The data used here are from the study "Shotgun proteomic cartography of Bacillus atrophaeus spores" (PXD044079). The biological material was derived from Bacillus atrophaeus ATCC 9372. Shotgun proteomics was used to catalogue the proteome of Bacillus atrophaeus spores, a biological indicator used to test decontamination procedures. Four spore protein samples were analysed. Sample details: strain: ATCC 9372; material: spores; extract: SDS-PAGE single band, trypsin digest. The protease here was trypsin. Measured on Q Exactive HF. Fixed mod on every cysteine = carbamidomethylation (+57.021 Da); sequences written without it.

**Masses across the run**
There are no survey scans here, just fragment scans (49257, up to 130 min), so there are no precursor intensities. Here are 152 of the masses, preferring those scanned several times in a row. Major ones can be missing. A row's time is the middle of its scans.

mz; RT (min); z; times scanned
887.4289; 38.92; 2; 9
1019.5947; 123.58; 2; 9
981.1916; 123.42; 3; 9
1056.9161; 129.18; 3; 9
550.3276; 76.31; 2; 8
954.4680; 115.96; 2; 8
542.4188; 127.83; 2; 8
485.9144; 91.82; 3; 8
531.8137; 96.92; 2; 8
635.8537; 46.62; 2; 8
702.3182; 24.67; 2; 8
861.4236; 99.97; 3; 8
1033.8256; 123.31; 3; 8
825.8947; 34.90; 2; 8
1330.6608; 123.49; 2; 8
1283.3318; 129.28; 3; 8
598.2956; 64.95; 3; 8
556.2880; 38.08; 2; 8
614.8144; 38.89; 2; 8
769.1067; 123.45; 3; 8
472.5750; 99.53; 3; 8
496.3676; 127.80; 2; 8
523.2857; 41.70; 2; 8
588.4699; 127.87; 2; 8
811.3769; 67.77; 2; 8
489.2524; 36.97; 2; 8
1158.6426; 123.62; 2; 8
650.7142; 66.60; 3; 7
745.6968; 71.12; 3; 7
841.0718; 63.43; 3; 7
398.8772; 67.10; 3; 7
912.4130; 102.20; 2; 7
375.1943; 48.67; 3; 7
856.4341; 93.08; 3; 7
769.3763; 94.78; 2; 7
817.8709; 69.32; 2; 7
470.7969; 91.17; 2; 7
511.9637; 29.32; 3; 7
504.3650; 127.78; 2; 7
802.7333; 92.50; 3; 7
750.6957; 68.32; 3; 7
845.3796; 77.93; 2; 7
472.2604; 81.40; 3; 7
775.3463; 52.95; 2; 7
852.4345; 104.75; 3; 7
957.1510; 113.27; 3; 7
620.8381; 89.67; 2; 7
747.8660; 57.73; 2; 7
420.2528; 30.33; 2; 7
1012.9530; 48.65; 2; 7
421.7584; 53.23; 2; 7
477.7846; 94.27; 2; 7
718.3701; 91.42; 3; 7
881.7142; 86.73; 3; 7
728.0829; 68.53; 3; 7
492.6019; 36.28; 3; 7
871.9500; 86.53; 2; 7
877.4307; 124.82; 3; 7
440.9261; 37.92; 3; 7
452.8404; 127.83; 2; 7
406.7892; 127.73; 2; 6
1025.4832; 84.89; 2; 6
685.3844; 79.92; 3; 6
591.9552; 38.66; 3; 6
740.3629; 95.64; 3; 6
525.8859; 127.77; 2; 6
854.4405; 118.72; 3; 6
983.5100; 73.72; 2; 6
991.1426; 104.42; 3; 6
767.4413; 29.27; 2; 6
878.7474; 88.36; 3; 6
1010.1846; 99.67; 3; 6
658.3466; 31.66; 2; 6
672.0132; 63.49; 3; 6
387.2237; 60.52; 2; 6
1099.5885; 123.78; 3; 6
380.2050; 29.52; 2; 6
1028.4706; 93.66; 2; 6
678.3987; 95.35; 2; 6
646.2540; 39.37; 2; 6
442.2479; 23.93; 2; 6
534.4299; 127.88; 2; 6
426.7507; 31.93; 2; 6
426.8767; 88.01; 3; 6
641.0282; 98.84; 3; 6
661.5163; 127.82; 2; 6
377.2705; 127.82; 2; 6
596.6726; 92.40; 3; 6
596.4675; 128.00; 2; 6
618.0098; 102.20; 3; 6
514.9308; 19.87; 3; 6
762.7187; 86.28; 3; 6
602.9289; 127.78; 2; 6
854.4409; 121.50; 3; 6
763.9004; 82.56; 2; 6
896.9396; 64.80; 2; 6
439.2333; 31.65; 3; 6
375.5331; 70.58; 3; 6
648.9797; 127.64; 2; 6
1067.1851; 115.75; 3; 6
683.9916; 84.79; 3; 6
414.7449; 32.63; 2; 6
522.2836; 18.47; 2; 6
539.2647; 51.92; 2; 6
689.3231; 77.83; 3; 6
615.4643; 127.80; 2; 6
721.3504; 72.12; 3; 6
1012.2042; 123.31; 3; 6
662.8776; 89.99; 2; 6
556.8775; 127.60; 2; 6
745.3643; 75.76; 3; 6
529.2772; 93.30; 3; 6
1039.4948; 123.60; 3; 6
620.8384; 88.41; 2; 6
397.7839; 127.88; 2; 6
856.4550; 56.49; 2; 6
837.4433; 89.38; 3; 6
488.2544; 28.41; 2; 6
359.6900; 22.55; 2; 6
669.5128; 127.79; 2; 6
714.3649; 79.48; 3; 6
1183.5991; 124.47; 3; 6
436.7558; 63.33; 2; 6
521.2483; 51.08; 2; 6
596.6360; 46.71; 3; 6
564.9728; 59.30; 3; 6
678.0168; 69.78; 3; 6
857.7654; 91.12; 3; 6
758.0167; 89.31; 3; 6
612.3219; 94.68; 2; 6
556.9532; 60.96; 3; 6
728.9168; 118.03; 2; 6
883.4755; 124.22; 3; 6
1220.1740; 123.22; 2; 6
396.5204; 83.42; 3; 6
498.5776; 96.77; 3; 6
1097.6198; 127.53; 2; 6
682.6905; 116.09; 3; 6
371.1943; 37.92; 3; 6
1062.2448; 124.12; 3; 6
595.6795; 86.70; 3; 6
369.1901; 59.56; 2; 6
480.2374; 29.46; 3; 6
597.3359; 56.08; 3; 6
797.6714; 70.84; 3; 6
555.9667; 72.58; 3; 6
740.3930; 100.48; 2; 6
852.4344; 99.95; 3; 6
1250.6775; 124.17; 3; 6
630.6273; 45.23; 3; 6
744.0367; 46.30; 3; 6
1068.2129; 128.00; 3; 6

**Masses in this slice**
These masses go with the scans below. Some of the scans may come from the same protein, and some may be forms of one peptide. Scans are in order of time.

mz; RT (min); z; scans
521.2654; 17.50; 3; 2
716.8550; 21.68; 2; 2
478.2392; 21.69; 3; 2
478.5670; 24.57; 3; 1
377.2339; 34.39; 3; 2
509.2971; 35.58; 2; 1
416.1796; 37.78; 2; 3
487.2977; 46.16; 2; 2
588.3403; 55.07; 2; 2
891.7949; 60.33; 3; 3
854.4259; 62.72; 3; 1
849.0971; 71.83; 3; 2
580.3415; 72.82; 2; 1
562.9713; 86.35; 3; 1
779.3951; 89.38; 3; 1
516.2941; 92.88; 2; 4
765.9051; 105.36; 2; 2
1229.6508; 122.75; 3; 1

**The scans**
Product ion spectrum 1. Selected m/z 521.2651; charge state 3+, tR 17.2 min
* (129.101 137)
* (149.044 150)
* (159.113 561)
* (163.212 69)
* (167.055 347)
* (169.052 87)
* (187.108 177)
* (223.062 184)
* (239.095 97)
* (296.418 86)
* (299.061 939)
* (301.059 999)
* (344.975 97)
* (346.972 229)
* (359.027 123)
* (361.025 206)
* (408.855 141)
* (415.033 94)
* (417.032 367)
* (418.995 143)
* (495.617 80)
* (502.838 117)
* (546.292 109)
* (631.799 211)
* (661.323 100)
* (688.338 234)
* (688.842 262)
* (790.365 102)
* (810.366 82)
What each peak is: 546.292 is y5; 661.323 is y6; 790.365 is y7; 631.799 is y11^2; 688.338 is y12^2; 187.108 is b2; 129.101 is y1-H2O; 159.113 is a2; 688.842 is y12^2 M+1
Peptide: SVLSEQKEN[Deamidated]GADRK (confidence 0.90)
From: Aminomethyltransferase (gcvT, A0ABN3ZFM5)

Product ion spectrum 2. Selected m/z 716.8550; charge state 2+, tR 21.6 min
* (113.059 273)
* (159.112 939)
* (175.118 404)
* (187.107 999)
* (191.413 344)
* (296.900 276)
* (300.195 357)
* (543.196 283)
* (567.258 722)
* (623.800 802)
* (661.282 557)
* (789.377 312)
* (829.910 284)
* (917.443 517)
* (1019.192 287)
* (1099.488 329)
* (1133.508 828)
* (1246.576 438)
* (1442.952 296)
Relative to scan 1, the neutral mass is about 129.08 Da lighter. The peaks in common include that scan's b2. Moved by the same mass, divided by the ion's charge: scan 1's y7 to 661.282 (y6 here), y11^2 to 567.258 (y10^2 here), y12^2 to 623.800 (y11^2 here).
What each peak is: 175.118 is y1; 661.282 is y6; 789.377 is y7; 917.443 is y8; 1133.508 is y10; 567.258 is y10^2; 1246.576 is y11; 623.800 is y11^2; 187.107 is b2; 300.195 is b3; 159.112 is a2
Peptide: SVLSEQKENGADR (confidence 0.99)
From: Aminomethyltransferase (gcvT, A0ABN3ZFM5)

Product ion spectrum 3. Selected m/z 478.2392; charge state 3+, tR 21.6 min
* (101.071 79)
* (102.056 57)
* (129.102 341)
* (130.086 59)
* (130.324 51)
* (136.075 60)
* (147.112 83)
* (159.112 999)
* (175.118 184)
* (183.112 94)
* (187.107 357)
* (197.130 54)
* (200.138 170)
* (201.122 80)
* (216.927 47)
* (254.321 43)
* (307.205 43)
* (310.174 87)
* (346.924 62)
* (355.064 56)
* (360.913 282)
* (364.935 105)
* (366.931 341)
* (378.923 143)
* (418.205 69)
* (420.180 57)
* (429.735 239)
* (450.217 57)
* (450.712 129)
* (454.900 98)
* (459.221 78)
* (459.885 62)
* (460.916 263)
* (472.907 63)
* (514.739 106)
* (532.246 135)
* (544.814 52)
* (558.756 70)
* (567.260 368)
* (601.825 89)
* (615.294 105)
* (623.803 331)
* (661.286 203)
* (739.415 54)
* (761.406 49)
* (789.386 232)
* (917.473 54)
Same neutral mass as scan 2, at another charge and at about the same time. Recurring here: that scan's b2, y1, y6, y7, y10^2 and y11^2.
What each peak is: 175.118 is y1; 418.205 is y4; 532.246 is y5; 661.286 is y6; 789.386 is y7; 459.221 is y8^2; 567.260 is y10^2; 623.803 is y11^2; 187.107 is b2; 450.217 is y8-H2O^2; 450.712 is y8-NH3^2; 514.739 is y9-H2O^2; 615.294 is y11-NH3^2; 159.112 is a2; 183.112 is internal-LS-H2O; 201.122 is internal-LS; 101.071 is imm Q; 102.056 is imm E
Peptide: SVLSEQKENGADR (confidence 0.99)
From: Aminomethyltransferase (gcvT, A0ABN3ZFM5)

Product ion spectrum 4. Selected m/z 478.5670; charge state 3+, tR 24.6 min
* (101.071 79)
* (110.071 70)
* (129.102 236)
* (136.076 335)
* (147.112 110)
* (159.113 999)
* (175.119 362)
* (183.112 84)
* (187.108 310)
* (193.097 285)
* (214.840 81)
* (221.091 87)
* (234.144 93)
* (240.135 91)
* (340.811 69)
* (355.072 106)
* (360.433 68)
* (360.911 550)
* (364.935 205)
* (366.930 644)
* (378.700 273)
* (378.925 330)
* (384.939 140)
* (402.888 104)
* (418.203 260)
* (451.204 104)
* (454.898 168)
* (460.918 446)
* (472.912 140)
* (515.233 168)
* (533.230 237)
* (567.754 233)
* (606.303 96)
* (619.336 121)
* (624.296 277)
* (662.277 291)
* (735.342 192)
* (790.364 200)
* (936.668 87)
Compared with scan 3, this peptide measures about 0.98 Da heavier. Recurring here: scan 3's b2, y1 and y4. Shifted by that mass, divided by the ion's charge: that scan's y5 to 533.230, y6 to 662.277, y7 to 790.364, y10^2 to 567.754, y11^2 to 624.296.
What each peak is: 175.119 is y1; 418.203 is y4; 533.230 is y5; 662.277 is y6; 790.364 is y7; 567.754 is y10^2; 624.296 is y11^2; 187.108 is b2; 451.204 is y8-NH3^2; 515.233 is y9-H2O^2; 159.113 is a2; 101.071 is imm Q
Peptide: SVLSEQKEN[Deamidated]GADR (confidence 0.99)
From: Aminomethyltransferase (gcvT, A0ABN3ZFM5)

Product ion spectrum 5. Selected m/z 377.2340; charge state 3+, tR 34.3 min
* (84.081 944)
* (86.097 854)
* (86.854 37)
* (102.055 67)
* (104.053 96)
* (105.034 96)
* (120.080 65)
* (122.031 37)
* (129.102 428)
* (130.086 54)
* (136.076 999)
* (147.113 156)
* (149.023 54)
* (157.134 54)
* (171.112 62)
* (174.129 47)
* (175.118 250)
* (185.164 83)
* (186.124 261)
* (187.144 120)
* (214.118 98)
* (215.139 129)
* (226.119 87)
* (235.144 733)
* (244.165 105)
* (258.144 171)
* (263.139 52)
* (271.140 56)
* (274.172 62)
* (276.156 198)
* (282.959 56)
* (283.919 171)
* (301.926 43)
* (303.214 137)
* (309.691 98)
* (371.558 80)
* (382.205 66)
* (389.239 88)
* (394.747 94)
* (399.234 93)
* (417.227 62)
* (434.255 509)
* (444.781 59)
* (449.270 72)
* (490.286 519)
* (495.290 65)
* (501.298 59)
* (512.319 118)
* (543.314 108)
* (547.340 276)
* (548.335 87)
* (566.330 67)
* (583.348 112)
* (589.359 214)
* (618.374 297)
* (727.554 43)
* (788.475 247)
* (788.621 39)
What each peak is: 175.118 is y1; 303.214 is y2; 434.255 is y3; 547.340 is y4; 274.172 is y4^2; 618.374 is y5; 309.691 is y5^2; 788.475 is y7; 394.747 is y7^2; 501.298 is y9^2; 399.234 is b4; 512.319 is b5; 583.348 is b6; 417.227 is y3-NH3; 226.119 is b2-NH3; 382.205 is b4-NH3; 495.290 is b5-NH3; 566.330 is b6-NH3; 371.558 is p-NH3^3; 271.140 is internal-NVG; 84.081 is imm K-NH3; 86.097 is imm L/I; 104.053 is imm M
Peptide: KNVGLALMKR (confidence 0.99)
From: Aminomethyltransferase (gcvT, A0ABN3ZFM5)

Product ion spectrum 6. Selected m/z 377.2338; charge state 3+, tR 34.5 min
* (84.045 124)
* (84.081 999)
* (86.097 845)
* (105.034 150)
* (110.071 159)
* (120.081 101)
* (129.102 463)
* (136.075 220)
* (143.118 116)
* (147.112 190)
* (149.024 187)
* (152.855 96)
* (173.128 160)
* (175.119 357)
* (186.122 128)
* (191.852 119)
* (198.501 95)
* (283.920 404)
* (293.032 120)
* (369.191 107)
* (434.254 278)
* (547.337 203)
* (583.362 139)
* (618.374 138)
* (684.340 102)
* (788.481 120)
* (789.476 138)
The same precursor as scan 5 and at about the same time. The peaks in common include scan 5's b6, y1, y3, y4, y5 and y7.
What each peak is: 175.119 is y1; 434.254 is y3; 547.337 is y4; 618.374 is y5; 788.481 is y7; 583.362 is b6; 84.081 is imm K-NH3; 86.097 is imm L/I
Peptide: KNVGLALMKR (confidence 0.99)
From: Aminomethyltransferase (gcvT, A0ABN3ZFM5)

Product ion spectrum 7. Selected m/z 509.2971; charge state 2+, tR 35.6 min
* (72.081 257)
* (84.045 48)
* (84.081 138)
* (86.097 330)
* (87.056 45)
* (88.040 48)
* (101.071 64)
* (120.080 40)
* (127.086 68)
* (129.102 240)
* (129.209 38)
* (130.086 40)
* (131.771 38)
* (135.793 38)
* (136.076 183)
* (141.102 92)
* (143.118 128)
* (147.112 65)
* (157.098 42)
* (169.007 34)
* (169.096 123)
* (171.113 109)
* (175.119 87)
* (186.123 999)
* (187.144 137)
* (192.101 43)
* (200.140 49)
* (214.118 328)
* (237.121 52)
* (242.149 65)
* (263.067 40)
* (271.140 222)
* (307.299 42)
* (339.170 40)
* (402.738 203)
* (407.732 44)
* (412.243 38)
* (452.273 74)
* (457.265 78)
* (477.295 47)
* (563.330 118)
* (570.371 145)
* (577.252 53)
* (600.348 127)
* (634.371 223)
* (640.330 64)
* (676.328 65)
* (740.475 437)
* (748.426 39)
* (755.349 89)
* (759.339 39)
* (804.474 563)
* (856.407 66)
What each peak is: 175.119 is y1; 563.330 is y4; 634.371 is y5; 804.474 is y7; 402.738 is y7^2; 452.273 is y8^2; 214.118 is b2; 271.140 is b3; 570.371 is y5-CH4SO; 740.475 is y7-CH4SO; 87.056 is a1; 186.123 is a2; 477.295 is p-CH4SO^2; 129.102 is internal-VG-CO; 143.118 is internal-GL-CO; 157.098 is internal-VG; 171.113 is internal-GL; 242.149 is internal-GLA; 72.081 is imm V; 84.081 is imm K-NH3; 86.097 is imm L/I
Peptide: NVGLALM[Oxidation]KR (confidence 0.99)
From: Aminomethyltransferase (gcvT, A0ABN3ZFM5)

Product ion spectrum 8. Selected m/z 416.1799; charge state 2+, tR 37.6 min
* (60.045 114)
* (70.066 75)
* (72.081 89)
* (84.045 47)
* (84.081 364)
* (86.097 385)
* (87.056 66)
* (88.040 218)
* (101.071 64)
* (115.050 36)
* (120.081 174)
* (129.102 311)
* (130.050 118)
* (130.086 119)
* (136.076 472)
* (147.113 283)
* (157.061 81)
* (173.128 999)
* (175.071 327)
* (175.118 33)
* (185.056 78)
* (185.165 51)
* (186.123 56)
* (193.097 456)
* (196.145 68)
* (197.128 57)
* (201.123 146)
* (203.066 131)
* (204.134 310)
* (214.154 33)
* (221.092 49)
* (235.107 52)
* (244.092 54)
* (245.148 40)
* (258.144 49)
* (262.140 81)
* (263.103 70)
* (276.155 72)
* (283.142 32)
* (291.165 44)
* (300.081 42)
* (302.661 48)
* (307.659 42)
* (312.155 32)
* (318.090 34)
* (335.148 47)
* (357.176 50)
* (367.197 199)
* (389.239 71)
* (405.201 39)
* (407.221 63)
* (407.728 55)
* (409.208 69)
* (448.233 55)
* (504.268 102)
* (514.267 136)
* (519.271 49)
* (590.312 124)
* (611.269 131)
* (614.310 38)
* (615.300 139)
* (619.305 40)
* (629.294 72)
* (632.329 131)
What each peak is: 147.113 is y1; 204.134 is y2; 367.197 is y3; 514.267 is y4; 629.294 is y5; 203.066 is b2; 318.090 is b3; 129.102 is y1-H2O; 130.086 is y1-NH3; 186.123 is y2-H2O; 185.056 is b2-H2O; 300.081 is b3-H2O; 88.040 is a1; 175.071 is a2; 60.045 is imm S; 84.081 is imm K-NH3; 120.081 is imm F; 136.076 is imm Y
Peptide: DSDFYGK (confidence 0.99)
From: Aminomethyltransferase (gcvT, A0ABN3ZFM5)

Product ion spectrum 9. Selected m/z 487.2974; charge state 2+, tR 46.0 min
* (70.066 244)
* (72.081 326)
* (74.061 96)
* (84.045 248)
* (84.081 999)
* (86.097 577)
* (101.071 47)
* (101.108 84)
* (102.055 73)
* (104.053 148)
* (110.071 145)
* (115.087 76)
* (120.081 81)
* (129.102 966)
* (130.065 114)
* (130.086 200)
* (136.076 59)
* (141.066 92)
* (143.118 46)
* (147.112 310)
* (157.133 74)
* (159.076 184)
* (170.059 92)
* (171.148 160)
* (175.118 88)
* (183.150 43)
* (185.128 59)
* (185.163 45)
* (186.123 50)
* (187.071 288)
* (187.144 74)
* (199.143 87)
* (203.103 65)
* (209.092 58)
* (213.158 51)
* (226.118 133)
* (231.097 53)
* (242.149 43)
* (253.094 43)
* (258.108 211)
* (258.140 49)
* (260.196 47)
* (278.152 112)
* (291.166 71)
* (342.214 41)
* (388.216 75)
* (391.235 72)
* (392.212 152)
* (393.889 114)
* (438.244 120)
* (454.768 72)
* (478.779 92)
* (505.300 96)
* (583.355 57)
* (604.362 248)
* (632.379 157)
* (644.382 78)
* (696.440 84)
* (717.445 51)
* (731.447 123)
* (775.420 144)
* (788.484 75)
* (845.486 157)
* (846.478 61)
Compared with scan 6, this peptide measures about 156.10 Da lighter. Shared peaks include scan 6's b6. Shifted by that mass: scan 6's y3 to 278.152 (y2 here), y4 to 391.235 (y3 here), y7 to 632.379 (y6 here).
What each peak is: 147.112 is y1; 278.152 is y2; 391.235 is y3; 632.379 is y6; 731.447 is y7; 845.486 is y8; 342.214 is b3; 583.355 is b6; 696.440 is b7; 129.102 is y1-H2O; 130.086 is y1-NH3; 226.118 is b2-NH3; 101.108 is a1; 478.779 is p-NH3^2; 242.149 is internal-GLA; 72.081 is imm V; 84.081 is imm K-NH3; 86.097 is imm L/I; 104.053 is imm M
Peptide: KNVGLALMK (confidence 0.99)
From: Aminomethyltransferase (gcvT, A0ABN3ZFM5)
Probably mixed in: GEAIVITSGK, 2+, precursor 487.78. Ions: 187.071 is b2; 258.108 is b3; 291.166 is y3; 392.212 is y4; 505.300 is y5; 604.362 is y6; 717.445 is y7; 788.484 is y8

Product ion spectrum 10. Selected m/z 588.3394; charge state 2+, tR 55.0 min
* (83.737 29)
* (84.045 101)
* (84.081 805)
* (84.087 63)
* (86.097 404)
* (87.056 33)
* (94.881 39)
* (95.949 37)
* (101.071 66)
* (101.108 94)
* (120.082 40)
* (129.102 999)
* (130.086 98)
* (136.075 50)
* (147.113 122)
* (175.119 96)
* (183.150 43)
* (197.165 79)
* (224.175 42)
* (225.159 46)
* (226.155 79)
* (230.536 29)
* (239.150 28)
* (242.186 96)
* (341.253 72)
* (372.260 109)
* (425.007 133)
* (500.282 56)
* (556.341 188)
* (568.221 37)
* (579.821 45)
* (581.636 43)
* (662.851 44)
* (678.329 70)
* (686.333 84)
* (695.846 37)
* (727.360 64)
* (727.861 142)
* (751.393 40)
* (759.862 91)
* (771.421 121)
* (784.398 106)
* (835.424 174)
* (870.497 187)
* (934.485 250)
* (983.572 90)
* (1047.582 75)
What each peak is: 147.113 is y1; 835.424 is y7; 934.485 is y8; 1047.582 is y9; 242.186 is b2; 341.253 is b3; 129.102 is y1-H2O; 130.086 is y1-NH3; 771.421 is y7-CH4SO; 870.497 is y8-CH4SO; 983.572 is y9-CH4SO; 224.175 is b2-H2O; 225.159 is b2-NH3; 101.108 is a1; 556.341 is p-CH4SO^2; 579.821 is p-NH3^2; 84.045 is imm E-H2O; 84.081 is imm K-NH3; 86.097 is imm L/I
Peptide: KLVGLEM[Oxidation]IEK (confidence 0.90)
From: Aminomethyltransferase (gcvT, A0ABN3ZFM5)

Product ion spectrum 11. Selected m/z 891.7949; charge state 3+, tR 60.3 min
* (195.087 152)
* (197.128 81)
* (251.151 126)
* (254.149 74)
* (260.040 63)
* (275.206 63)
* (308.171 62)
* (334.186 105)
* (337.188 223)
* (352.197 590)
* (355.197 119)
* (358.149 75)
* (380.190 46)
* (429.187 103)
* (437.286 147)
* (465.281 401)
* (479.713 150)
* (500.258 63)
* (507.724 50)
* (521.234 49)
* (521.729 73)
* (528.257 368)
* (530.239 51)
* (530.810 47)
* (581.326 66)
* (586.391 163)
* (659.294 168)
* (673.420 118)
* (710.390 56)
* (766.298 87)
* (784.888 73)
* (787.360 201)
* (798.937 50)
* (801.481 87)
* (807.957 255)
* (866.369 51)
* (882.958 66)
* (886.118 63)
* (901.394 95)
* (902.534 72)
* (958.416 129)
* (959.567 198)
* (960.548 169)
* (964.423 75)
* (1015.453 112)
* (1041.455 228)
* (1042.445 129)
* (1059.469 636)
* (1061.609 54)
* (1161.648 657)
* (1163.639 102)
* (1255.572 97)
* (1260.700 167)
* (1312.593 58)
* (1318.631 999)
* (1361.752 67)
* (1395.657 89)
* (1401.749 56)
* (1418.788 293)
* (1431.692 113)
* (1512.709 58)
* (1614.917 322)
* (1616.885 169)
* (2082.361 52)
What each peak is: 275.206 is y2; 586.391 is y5; 673.420 is y6; 801.481 is y7; 902.534 is y8; 959.567 is y9; 530.810 is y10^2; 1161.648 is y11; 581.326 is y11^2; 1260.700 is y12; 1361.752 is y13; 1418.788 is y14; 1614.917 is y16; 807.957 is y16^2; 195.087 is b2; 358.149 is b3; 429.187 is b4; 528.257 is b5; 659.294 is b6; 787.360 is b7; 901.394 is b8; 958.416 is b9; 479.713 is b9^2; 1059.469 is b10; 530.239 is b10^2; 1255.572 is b12; 1312.593 is b13; 1512.709 is b15; 1401.749 is y14-NH3; 798.937 is y16-H2O^2; 1041.455 is b10-H2O; 1042.445 is b10-NH3; 521.234 is b10-H2O^2; 521.729 is b10-NH3^2; 1395.657 is b14-H2O; 500.258 is a5; 886.118 is p-NH3^3; 197.128 is internal-PV; 254.149 is internal-PVG; 355.197 is internal-GTPV
Peptide: HGYAVMQNGTPVGTVTTGTQSPTLKK (confidence 0.99)
From: Aminomethyltransferase (gcvT, A0ABN3ZFM5)

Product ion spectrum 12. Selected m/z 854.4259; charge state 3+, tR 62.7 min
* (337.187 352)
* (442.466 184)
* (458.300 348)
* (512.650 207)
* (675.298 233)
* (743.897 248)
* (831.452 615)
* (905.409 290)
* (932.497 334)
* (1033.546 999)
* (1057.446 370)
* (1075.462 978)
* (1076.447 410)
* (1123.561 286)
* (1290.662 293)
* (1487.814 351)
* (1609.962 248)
What each peak is: 458.300 is y4; 831.452 is y8; 932.497 is y9; 1033.546 is y10; 1290.662 is y13; 743.897 is y15^2; 675.298 is b6; 1075.462 is b10; 1057.446 is b10-H2O
Peptide: HGYAVM[Oxidation]QNGTPVGTVTTGTQSPTLK (confidence 0.90)
From: Aminomethyltransferase (gcvT, A0ABN3ZFM5)

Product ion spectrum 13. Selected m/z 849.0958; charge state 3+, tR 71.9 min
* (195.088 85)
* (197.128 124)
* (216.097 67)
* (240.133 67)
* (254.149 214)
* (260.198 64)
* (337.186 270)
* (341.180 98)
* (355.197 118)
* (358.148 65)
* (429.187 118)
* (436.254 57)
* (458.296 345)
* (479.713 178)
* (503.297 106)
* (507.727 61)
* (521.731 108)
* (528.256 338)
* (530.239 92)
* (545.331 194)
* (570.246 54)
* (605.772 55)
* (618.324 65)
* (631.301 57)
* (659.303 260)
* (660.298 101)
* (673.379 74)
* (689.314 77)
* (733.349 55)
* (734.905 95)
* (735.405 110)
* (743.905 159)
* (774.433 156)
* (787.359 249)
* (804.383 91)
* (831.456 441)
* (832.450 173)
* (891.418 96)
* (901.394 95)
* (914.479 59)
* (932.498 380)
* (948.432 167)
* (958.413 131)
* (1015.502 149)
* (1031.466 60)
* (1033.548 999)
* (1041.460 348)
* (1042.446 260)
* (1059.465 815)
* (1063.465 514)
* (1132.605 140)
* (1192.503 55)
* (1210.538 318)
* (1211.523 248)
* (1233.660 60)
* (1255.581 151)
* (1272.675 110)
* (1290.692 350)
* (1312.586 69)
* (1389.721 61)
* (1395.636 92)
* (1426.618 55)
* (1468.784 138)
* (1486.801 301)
Relative to scan 12, this peptide measures about 15.99 Da lighter. Recurring here: scan 12's y4, y8, y9, y10 and y15^2. Moved by the same mass: that scan's b6 to 659.303, b10 to 1059.465.
What each peak is: 260.198 is y2; 458.296 is y4; 545.331 is y5; 673.379 is y6; 774.433 is y7; 831.456 is y8; 932.498 is y9; 1033.548 is y10; 1132.605 is y11; 1233.660 is y12; 1290.692 is y13; 1486.801 is y15; 743.905 is y15^2; 195.088 is b2; 358.148 is b3; 429.187 is b4; 528.256 is b5; 659.303 is b6; 787.359 is b7; 901.394 is b8; 958.413 is b9; 479.713 is b9^2; 1059.465 is b10; 530.239 is b10^2; 1255.581 is b12; 1312.586 is b13; 914.479 is y9-H2O; 1272.675 is y13-H2O; 1468.784 is y15-H2O; 734.905 is y15-H2O^2; 735.405 is y15-NH3^2; 1041.460 is b10-H2O; 1042.446 is b10-NH3; 521.731 is b10-NH3^2; 570.246 is b11-NH3^2; 1395.636 is b14-H2O; 631.301 is a6; 1031.466 is a10; 197.128 is internal-PV; 216.097 is internal-QS; 254.149 is internal-PVG; 355.197 is internal-GTPV
Peptide: HGYAVMQNGTPVGTVTTGTQSPTLK (confidence 0.99)
From: Aminomethyltransferase (gcvT, A0ABN3ZFM5)

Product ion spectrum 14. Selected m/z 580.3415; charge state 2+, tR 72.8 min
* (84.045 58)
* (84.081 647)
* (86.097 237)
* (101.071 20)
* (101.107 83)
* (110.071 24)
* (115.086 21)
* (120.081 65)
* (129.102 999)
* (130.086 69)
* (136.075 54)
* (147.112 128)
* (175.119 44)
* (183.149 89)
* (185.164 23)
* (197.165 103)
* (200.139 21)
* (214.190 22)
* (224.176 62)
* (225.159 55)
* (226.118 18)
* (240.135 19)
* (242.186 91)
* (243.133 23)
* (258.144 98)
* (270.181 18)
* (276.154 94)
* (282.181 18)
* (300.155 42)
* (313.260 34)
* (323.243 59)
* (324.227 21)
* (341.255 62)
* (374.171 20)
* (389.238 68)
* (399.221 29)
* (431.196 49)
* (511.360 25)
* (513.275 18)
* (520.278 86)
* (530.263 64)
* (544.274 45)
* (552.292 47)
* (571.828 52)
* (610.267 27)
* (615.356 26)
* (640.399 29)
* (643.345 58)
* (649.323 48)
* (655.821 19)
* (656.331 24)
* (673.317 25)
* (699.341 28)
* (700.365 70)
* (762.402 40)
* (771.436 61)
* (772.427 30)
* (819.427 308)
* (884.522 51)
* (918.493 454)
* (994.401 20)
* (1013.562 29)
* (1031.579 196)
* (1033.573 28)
Relative to scan 10, the neutral mass is about 16.00 Da lighter. Shared peaks include that scan's b2, b3 and y1. Moved by the same mass: that scan's y7 to 819.427, y8 to 918.493, y9 to 1031.579.
What each peak is: 147.112 is y1; 276.154 is y2; 389.238 is y3; 520.278 is y4; 649.323 is y5; 762.402 is y6; 819.427 is y7; 918.493 is y8; 1031.579 is y9; 242.186 is b2; 341.255 is b3; 511.360 is b5; 640.399 is b6; 771.436 is b7; 884.522 is b8; 1013.562 is b9; 129.102 is y1-H2O; 130.086 is y1-NH3; 258.144 is y2-H2O; 224.176 is b2-H2O; 225.159 is b2-NH3; 323.243 is b3-H2O; 324.227 is b3-NH3; 101.107 is a1; 214.190 is a2; 313.260 is a3; 571.828 is p-NH3^2; 243.133 is internal-LE; 270.181 is internal-LVG; 300.155 is internal-GLE; 374.171 is internal-LEM; 399.221 is internal-VGLE; 431.196 is internal-GLEM; 84.045 is imm E-H2O; 84.081 is imm K-NH3; 86.097 is imm L/I
Peptide: KLVGLEMIEK (confidence 0.99)
From: Aminomethyltransferase (gcvT, A0ABN3ZFM5)

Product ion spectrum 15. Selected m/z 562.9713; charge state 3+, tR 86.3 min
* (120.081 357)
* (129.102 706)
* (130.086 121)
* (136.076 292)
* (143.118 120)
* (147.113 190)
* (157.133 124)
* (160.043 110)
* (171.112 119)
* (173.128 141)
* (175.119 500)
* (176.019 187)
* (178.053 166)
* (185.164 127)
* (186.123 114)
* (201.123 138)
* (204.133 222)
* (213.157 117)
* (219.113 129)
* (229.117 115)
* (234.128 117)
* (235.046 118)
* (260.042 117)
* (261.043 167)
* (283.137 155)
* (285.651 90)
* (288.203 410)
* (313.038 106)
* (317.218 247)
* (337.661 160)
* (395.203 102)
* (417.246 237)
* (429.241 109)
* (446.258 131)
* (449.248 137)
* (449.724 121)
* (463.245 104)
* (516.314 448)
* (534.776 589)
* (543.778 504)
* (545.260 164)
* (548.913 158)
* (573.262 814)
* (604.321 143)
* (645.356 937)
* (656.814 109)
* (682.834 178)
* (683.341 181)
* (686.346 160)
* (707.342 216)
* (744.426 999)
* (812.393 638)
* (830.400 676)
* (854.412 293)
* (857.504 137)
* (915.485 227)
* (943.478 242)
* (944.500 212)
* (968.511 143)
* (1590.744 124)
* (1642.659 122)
What each peak is: 175.119 is y1; 288.203 is y2; 417.246 is y3; 516.314 is y4; 645.356 is y5; 744.426 is y6; 857.504 is y7; 573.262 is b5; 686.346 is b6; 830.400 is b8; 943.478 is b9; 812.393 is b8-H2O; 463.245 is b9-H2O^2; 915.485 is a9; 143.118 is internal-IG-CO; 171.112 is internal-IG; 173.128 is internal-SI-CO; 185.164 is internal-IV-CO; 201.123 is internal-SI; 213.157 is internal-IV; 229.117 is internal-VE
Peptide: REASEIGSIVEVEIR (confidence 0.99)
From: Aminomethyltransferase (gcvT, A0ABN3ZFM5)

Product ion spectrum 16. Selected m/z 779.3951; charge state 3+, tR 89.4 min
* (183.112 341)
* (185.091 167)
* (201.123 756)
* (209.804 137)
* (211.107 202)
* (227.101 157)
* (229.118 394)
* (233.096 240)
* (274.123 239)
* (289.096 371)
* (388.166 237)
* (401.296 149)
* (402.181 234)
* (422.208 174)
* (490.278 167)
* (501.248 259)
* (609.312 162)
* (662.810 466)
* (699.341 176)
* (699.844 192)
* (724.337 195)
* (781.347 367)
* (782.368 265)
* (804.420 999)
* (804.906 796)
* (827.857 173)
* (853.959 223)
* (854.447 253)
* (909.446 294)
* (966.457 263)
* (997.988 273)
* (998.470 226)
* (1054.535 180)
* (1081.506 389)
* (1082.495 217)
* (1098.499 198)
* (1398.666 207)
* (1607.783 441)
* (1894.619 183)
What each peak is: 1081.506 is y9; 699.341 is y12^2; 804.420 is y14^2; 853.959 is y15^2; 997.988 is y17^2; 1054.535 is y18^2; 229.118 is b2; 909.446 is y16-NH3^2; 211.107 is b2-H2O; 201.123 is a2; 388.166 is internal-CQV; 402.181 is internal-LCQ; 501.248 is internal-VLCQ; 699.844 is y12^2 M+1
Peptide: EVLCQVPISTKEDIDYAVEK (confidence 0.90)
From: Malonate-semialdehyde dehydrogenase (iolA, A0ABN3ZG03)

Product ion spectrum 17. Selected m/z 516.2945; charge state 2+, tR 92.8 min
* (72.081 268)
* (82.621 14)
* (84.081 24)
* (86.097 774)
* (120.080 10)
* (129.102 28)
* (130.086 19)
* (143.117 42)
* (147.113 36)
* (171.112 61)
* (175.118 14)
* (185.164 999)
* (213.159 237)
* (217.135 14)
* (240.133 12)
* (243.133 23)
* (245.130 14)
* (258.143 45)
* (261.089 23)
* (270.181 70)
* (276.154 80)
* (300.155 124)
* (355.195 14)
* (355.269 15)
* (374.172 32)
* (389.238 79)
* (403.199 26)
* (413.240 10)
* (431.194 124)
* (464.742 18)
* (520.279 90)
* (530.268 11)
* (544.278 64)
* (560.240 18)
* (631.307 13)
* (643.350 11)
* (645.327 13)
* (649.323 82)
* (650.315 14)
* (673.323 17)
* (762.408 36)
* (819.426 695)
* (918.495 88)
Compared with scan 14, this peptide measures about 128.09 Da lighter. The peaks in common include scan 14's y1, y2, y3, y4, y5, y6, y7 and y8. Shifted by that mass: that scan's b3 to 213.159 (b2 here), b7 to 643.350 (b6 here).
What each peak is: 147.113 is y1; 276.154 is y2; 389.238 is y3; 520.279 is y4; 649.323 is y5; 762.408 is y6; 819.426 is y7; 918.495 is y8; 213.159 is b2; 270.181 is b3; 643.350 is b6; 129.102 is y1-H2O; 130.086 is y1-NH3; 258.143 is y2-H2O; 631.307 is y5-H2O; 185.164 is a2; 143.117 is internal-GL-CO; 171.112 is internal-GL; 217.135 is internal-MI-CO; 243.133 is internal-LE; 245.130 is internal-MI; 261.089 is internal-EM; 300.155 is internal-GLE; 374.172 is internal-LEM; 431.194 is internal-GLEM; 72.081 is imm V; 84.081 is imm K-NH3; 86.097 is imm L/I
Peptide: LVGLEMIEK (confidence 0.99)
From: Aminomethyltransferase (gcvT, A0ABN3ZFM5)

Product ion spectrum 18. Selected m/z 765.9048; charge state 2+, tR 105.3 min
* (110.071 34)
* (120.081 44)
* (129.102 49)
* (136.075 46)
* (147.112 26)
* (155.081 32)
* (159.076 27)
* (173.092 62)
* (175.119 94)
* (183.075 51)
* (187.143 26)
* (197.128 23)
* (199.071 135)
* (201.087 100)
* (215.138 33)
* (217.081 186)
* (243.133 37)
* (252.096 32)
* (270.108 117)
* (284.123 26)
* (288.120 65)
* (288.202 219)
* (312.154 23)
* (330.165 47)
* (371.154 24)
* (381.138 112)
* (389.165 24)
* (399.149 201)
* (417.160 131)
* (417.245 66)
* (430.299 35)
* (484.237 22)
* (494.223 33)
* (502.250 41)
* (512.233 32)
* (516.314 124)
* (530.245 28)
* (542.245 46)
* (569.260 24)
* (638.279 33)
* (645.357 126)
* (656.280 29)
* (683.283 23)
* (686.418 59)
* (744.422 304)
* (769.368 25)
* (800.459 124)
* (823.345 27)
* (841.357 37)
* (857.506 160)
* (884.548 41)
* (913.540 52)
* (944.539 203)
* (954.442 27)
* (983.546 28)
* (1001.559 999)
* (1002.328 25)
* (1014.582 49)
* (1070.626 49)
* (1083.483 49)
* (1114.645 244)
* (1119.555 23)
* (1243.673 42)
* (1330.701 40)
Compared with scan 15, this peptide measures about 156.10 Da lighter. Recurring here: that scan's y1, y2, y3, y4, y5, y6 and y7. Shifted by that mass: that scan's b5 to 417.160 (b4 here), b6 to 530.245 (b5 here).
What each peak is: 175.119 is y1; 288.202 is y2; 417.245 is y3; 516.314 is y4; 645.357 is y5; 744.422 is y6; 857.506 is y7; 944.539 is y8; 1001.559 is y9; 1114.645 is y10; 201.087 is b2; 288.120 is b3; 417.160 is b4; 530.245 is b5; 983.546 is y9-H2O; 183.075 is b2-H2O; 270.108 is b3-H2O; 399.149 is b4-H2O; 512.233 is b5-H2O; 569.260 is b6-H2O; 656.280 is b7-H2O; 769.368 is b8-H2O; 173.092 is a2; 389.165 is a4; 502.250 is a5; 159.076 is internal-AS; 199.071 is internal-SE-H2O; 215.138 is internal-EI-CO; 217.081 is internal-SE; 243.133 is internal-EI; 312.154 is internal-SEI-H2O; 330.165 is internal-SEI
Peptide: EASEIGSIVEVEIR (confidence 0.99)
From: Aminomethyltransferase (gcvT, A0ABN3ZFM5)
Probably mixed in: LANHSCGTIEAETINGLIDLR, 3+, precursor 766.39. Ions: 686.418 is y6; 800.459 is y7; 841.357 is b8; 913.540 is y8; 954.442 is b9; 1083.483 is b10

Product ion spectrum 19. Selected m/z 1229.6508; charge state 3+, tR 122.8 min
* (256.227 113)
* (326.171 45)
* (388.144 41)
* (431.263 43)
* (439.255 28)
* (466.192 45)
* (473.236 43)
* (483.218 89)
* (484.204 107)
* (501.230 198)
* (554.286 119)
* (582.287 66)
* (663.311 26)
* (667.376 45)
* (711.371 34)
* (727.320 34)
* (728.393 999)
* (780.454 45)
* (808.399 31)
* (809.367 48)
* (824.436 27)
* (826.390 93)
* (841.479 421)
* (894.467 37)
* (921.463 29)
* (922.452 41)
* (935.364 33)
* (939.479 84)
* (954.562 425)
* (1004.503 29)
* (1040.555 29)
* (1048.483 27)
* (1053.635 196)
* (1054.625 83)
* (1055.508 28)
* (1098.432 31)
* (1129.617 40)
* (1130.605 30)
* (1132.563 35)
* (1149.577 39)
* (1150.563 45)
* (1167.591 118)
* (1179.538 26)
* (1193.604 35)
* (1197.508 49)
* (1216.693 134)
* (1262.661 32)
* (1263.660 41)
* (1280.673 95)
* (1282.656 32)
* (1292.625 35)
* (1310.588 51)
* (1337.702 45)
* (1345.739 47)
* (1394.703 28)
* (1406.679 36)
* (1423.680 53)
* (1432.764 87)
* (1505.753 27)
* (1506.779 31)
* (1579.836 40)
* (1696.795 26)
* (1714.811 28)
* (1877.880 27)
What each peak is: nothing assigned
Peptide: no reliable match

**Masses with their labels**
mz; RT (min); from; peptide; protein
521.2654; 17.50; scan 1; SVLSEQKEN[Deamidated]GADRK; gcvT
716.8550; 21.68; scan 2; SVLSEQKENGADR; gcvT
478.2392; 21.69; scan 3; SVLSEQKENGADR; gcvT
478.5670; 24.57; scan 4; SVLSEQKEN[Deamidated]GADR; gcvT
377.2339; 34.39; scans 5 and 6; KNVGLALMKR; gcvT
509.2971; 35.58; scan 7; NVGLALM[Oxidation]KR; gcvT
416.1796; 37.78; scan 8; DSDFYGK; gcvT
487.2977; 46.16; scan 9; KNVGLALMK; gcvT
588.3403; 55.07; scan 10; KLVGLEM[Oxidation]IEK; gcvT
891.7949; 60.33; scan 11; HGYAVMQNGTPVGTVTTGTQSPTLKK; gcvT
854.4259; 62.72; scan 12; HGYAVM[Oxidation]QNGTPVGTVTTGTQSPTLK; gcvT
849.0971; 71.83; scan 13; HGYAVMQNGTPVGTVTTGTQSPTLK; gcvT
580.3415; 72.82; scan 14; KLVGLEMIEK; gcvT
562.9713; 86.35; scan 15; REASEIGSIVEVEIR; gcvT
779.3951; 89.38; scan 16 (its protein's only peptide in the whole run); EVLCQVPISTKEDIDYAVEK; iolA (rests on one peptide)
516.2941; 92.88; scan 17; LVGLEMIEK; gcvT
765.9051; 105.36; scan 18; EASEIGSIVEVEIR; gcvT
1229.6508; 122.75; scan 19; unknown; -

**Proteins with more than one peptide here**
- Scans 1, 2, 3, 4, 5, 6, 7, 8, 9, 10, 11, 12, 13, 14, 15, 17 and 18: 12 peptides of Aminomethyltransferase (gcvT, A0ABN3ZFM5). These scans cover residues 264-293 and 298-346 of its 364 residues.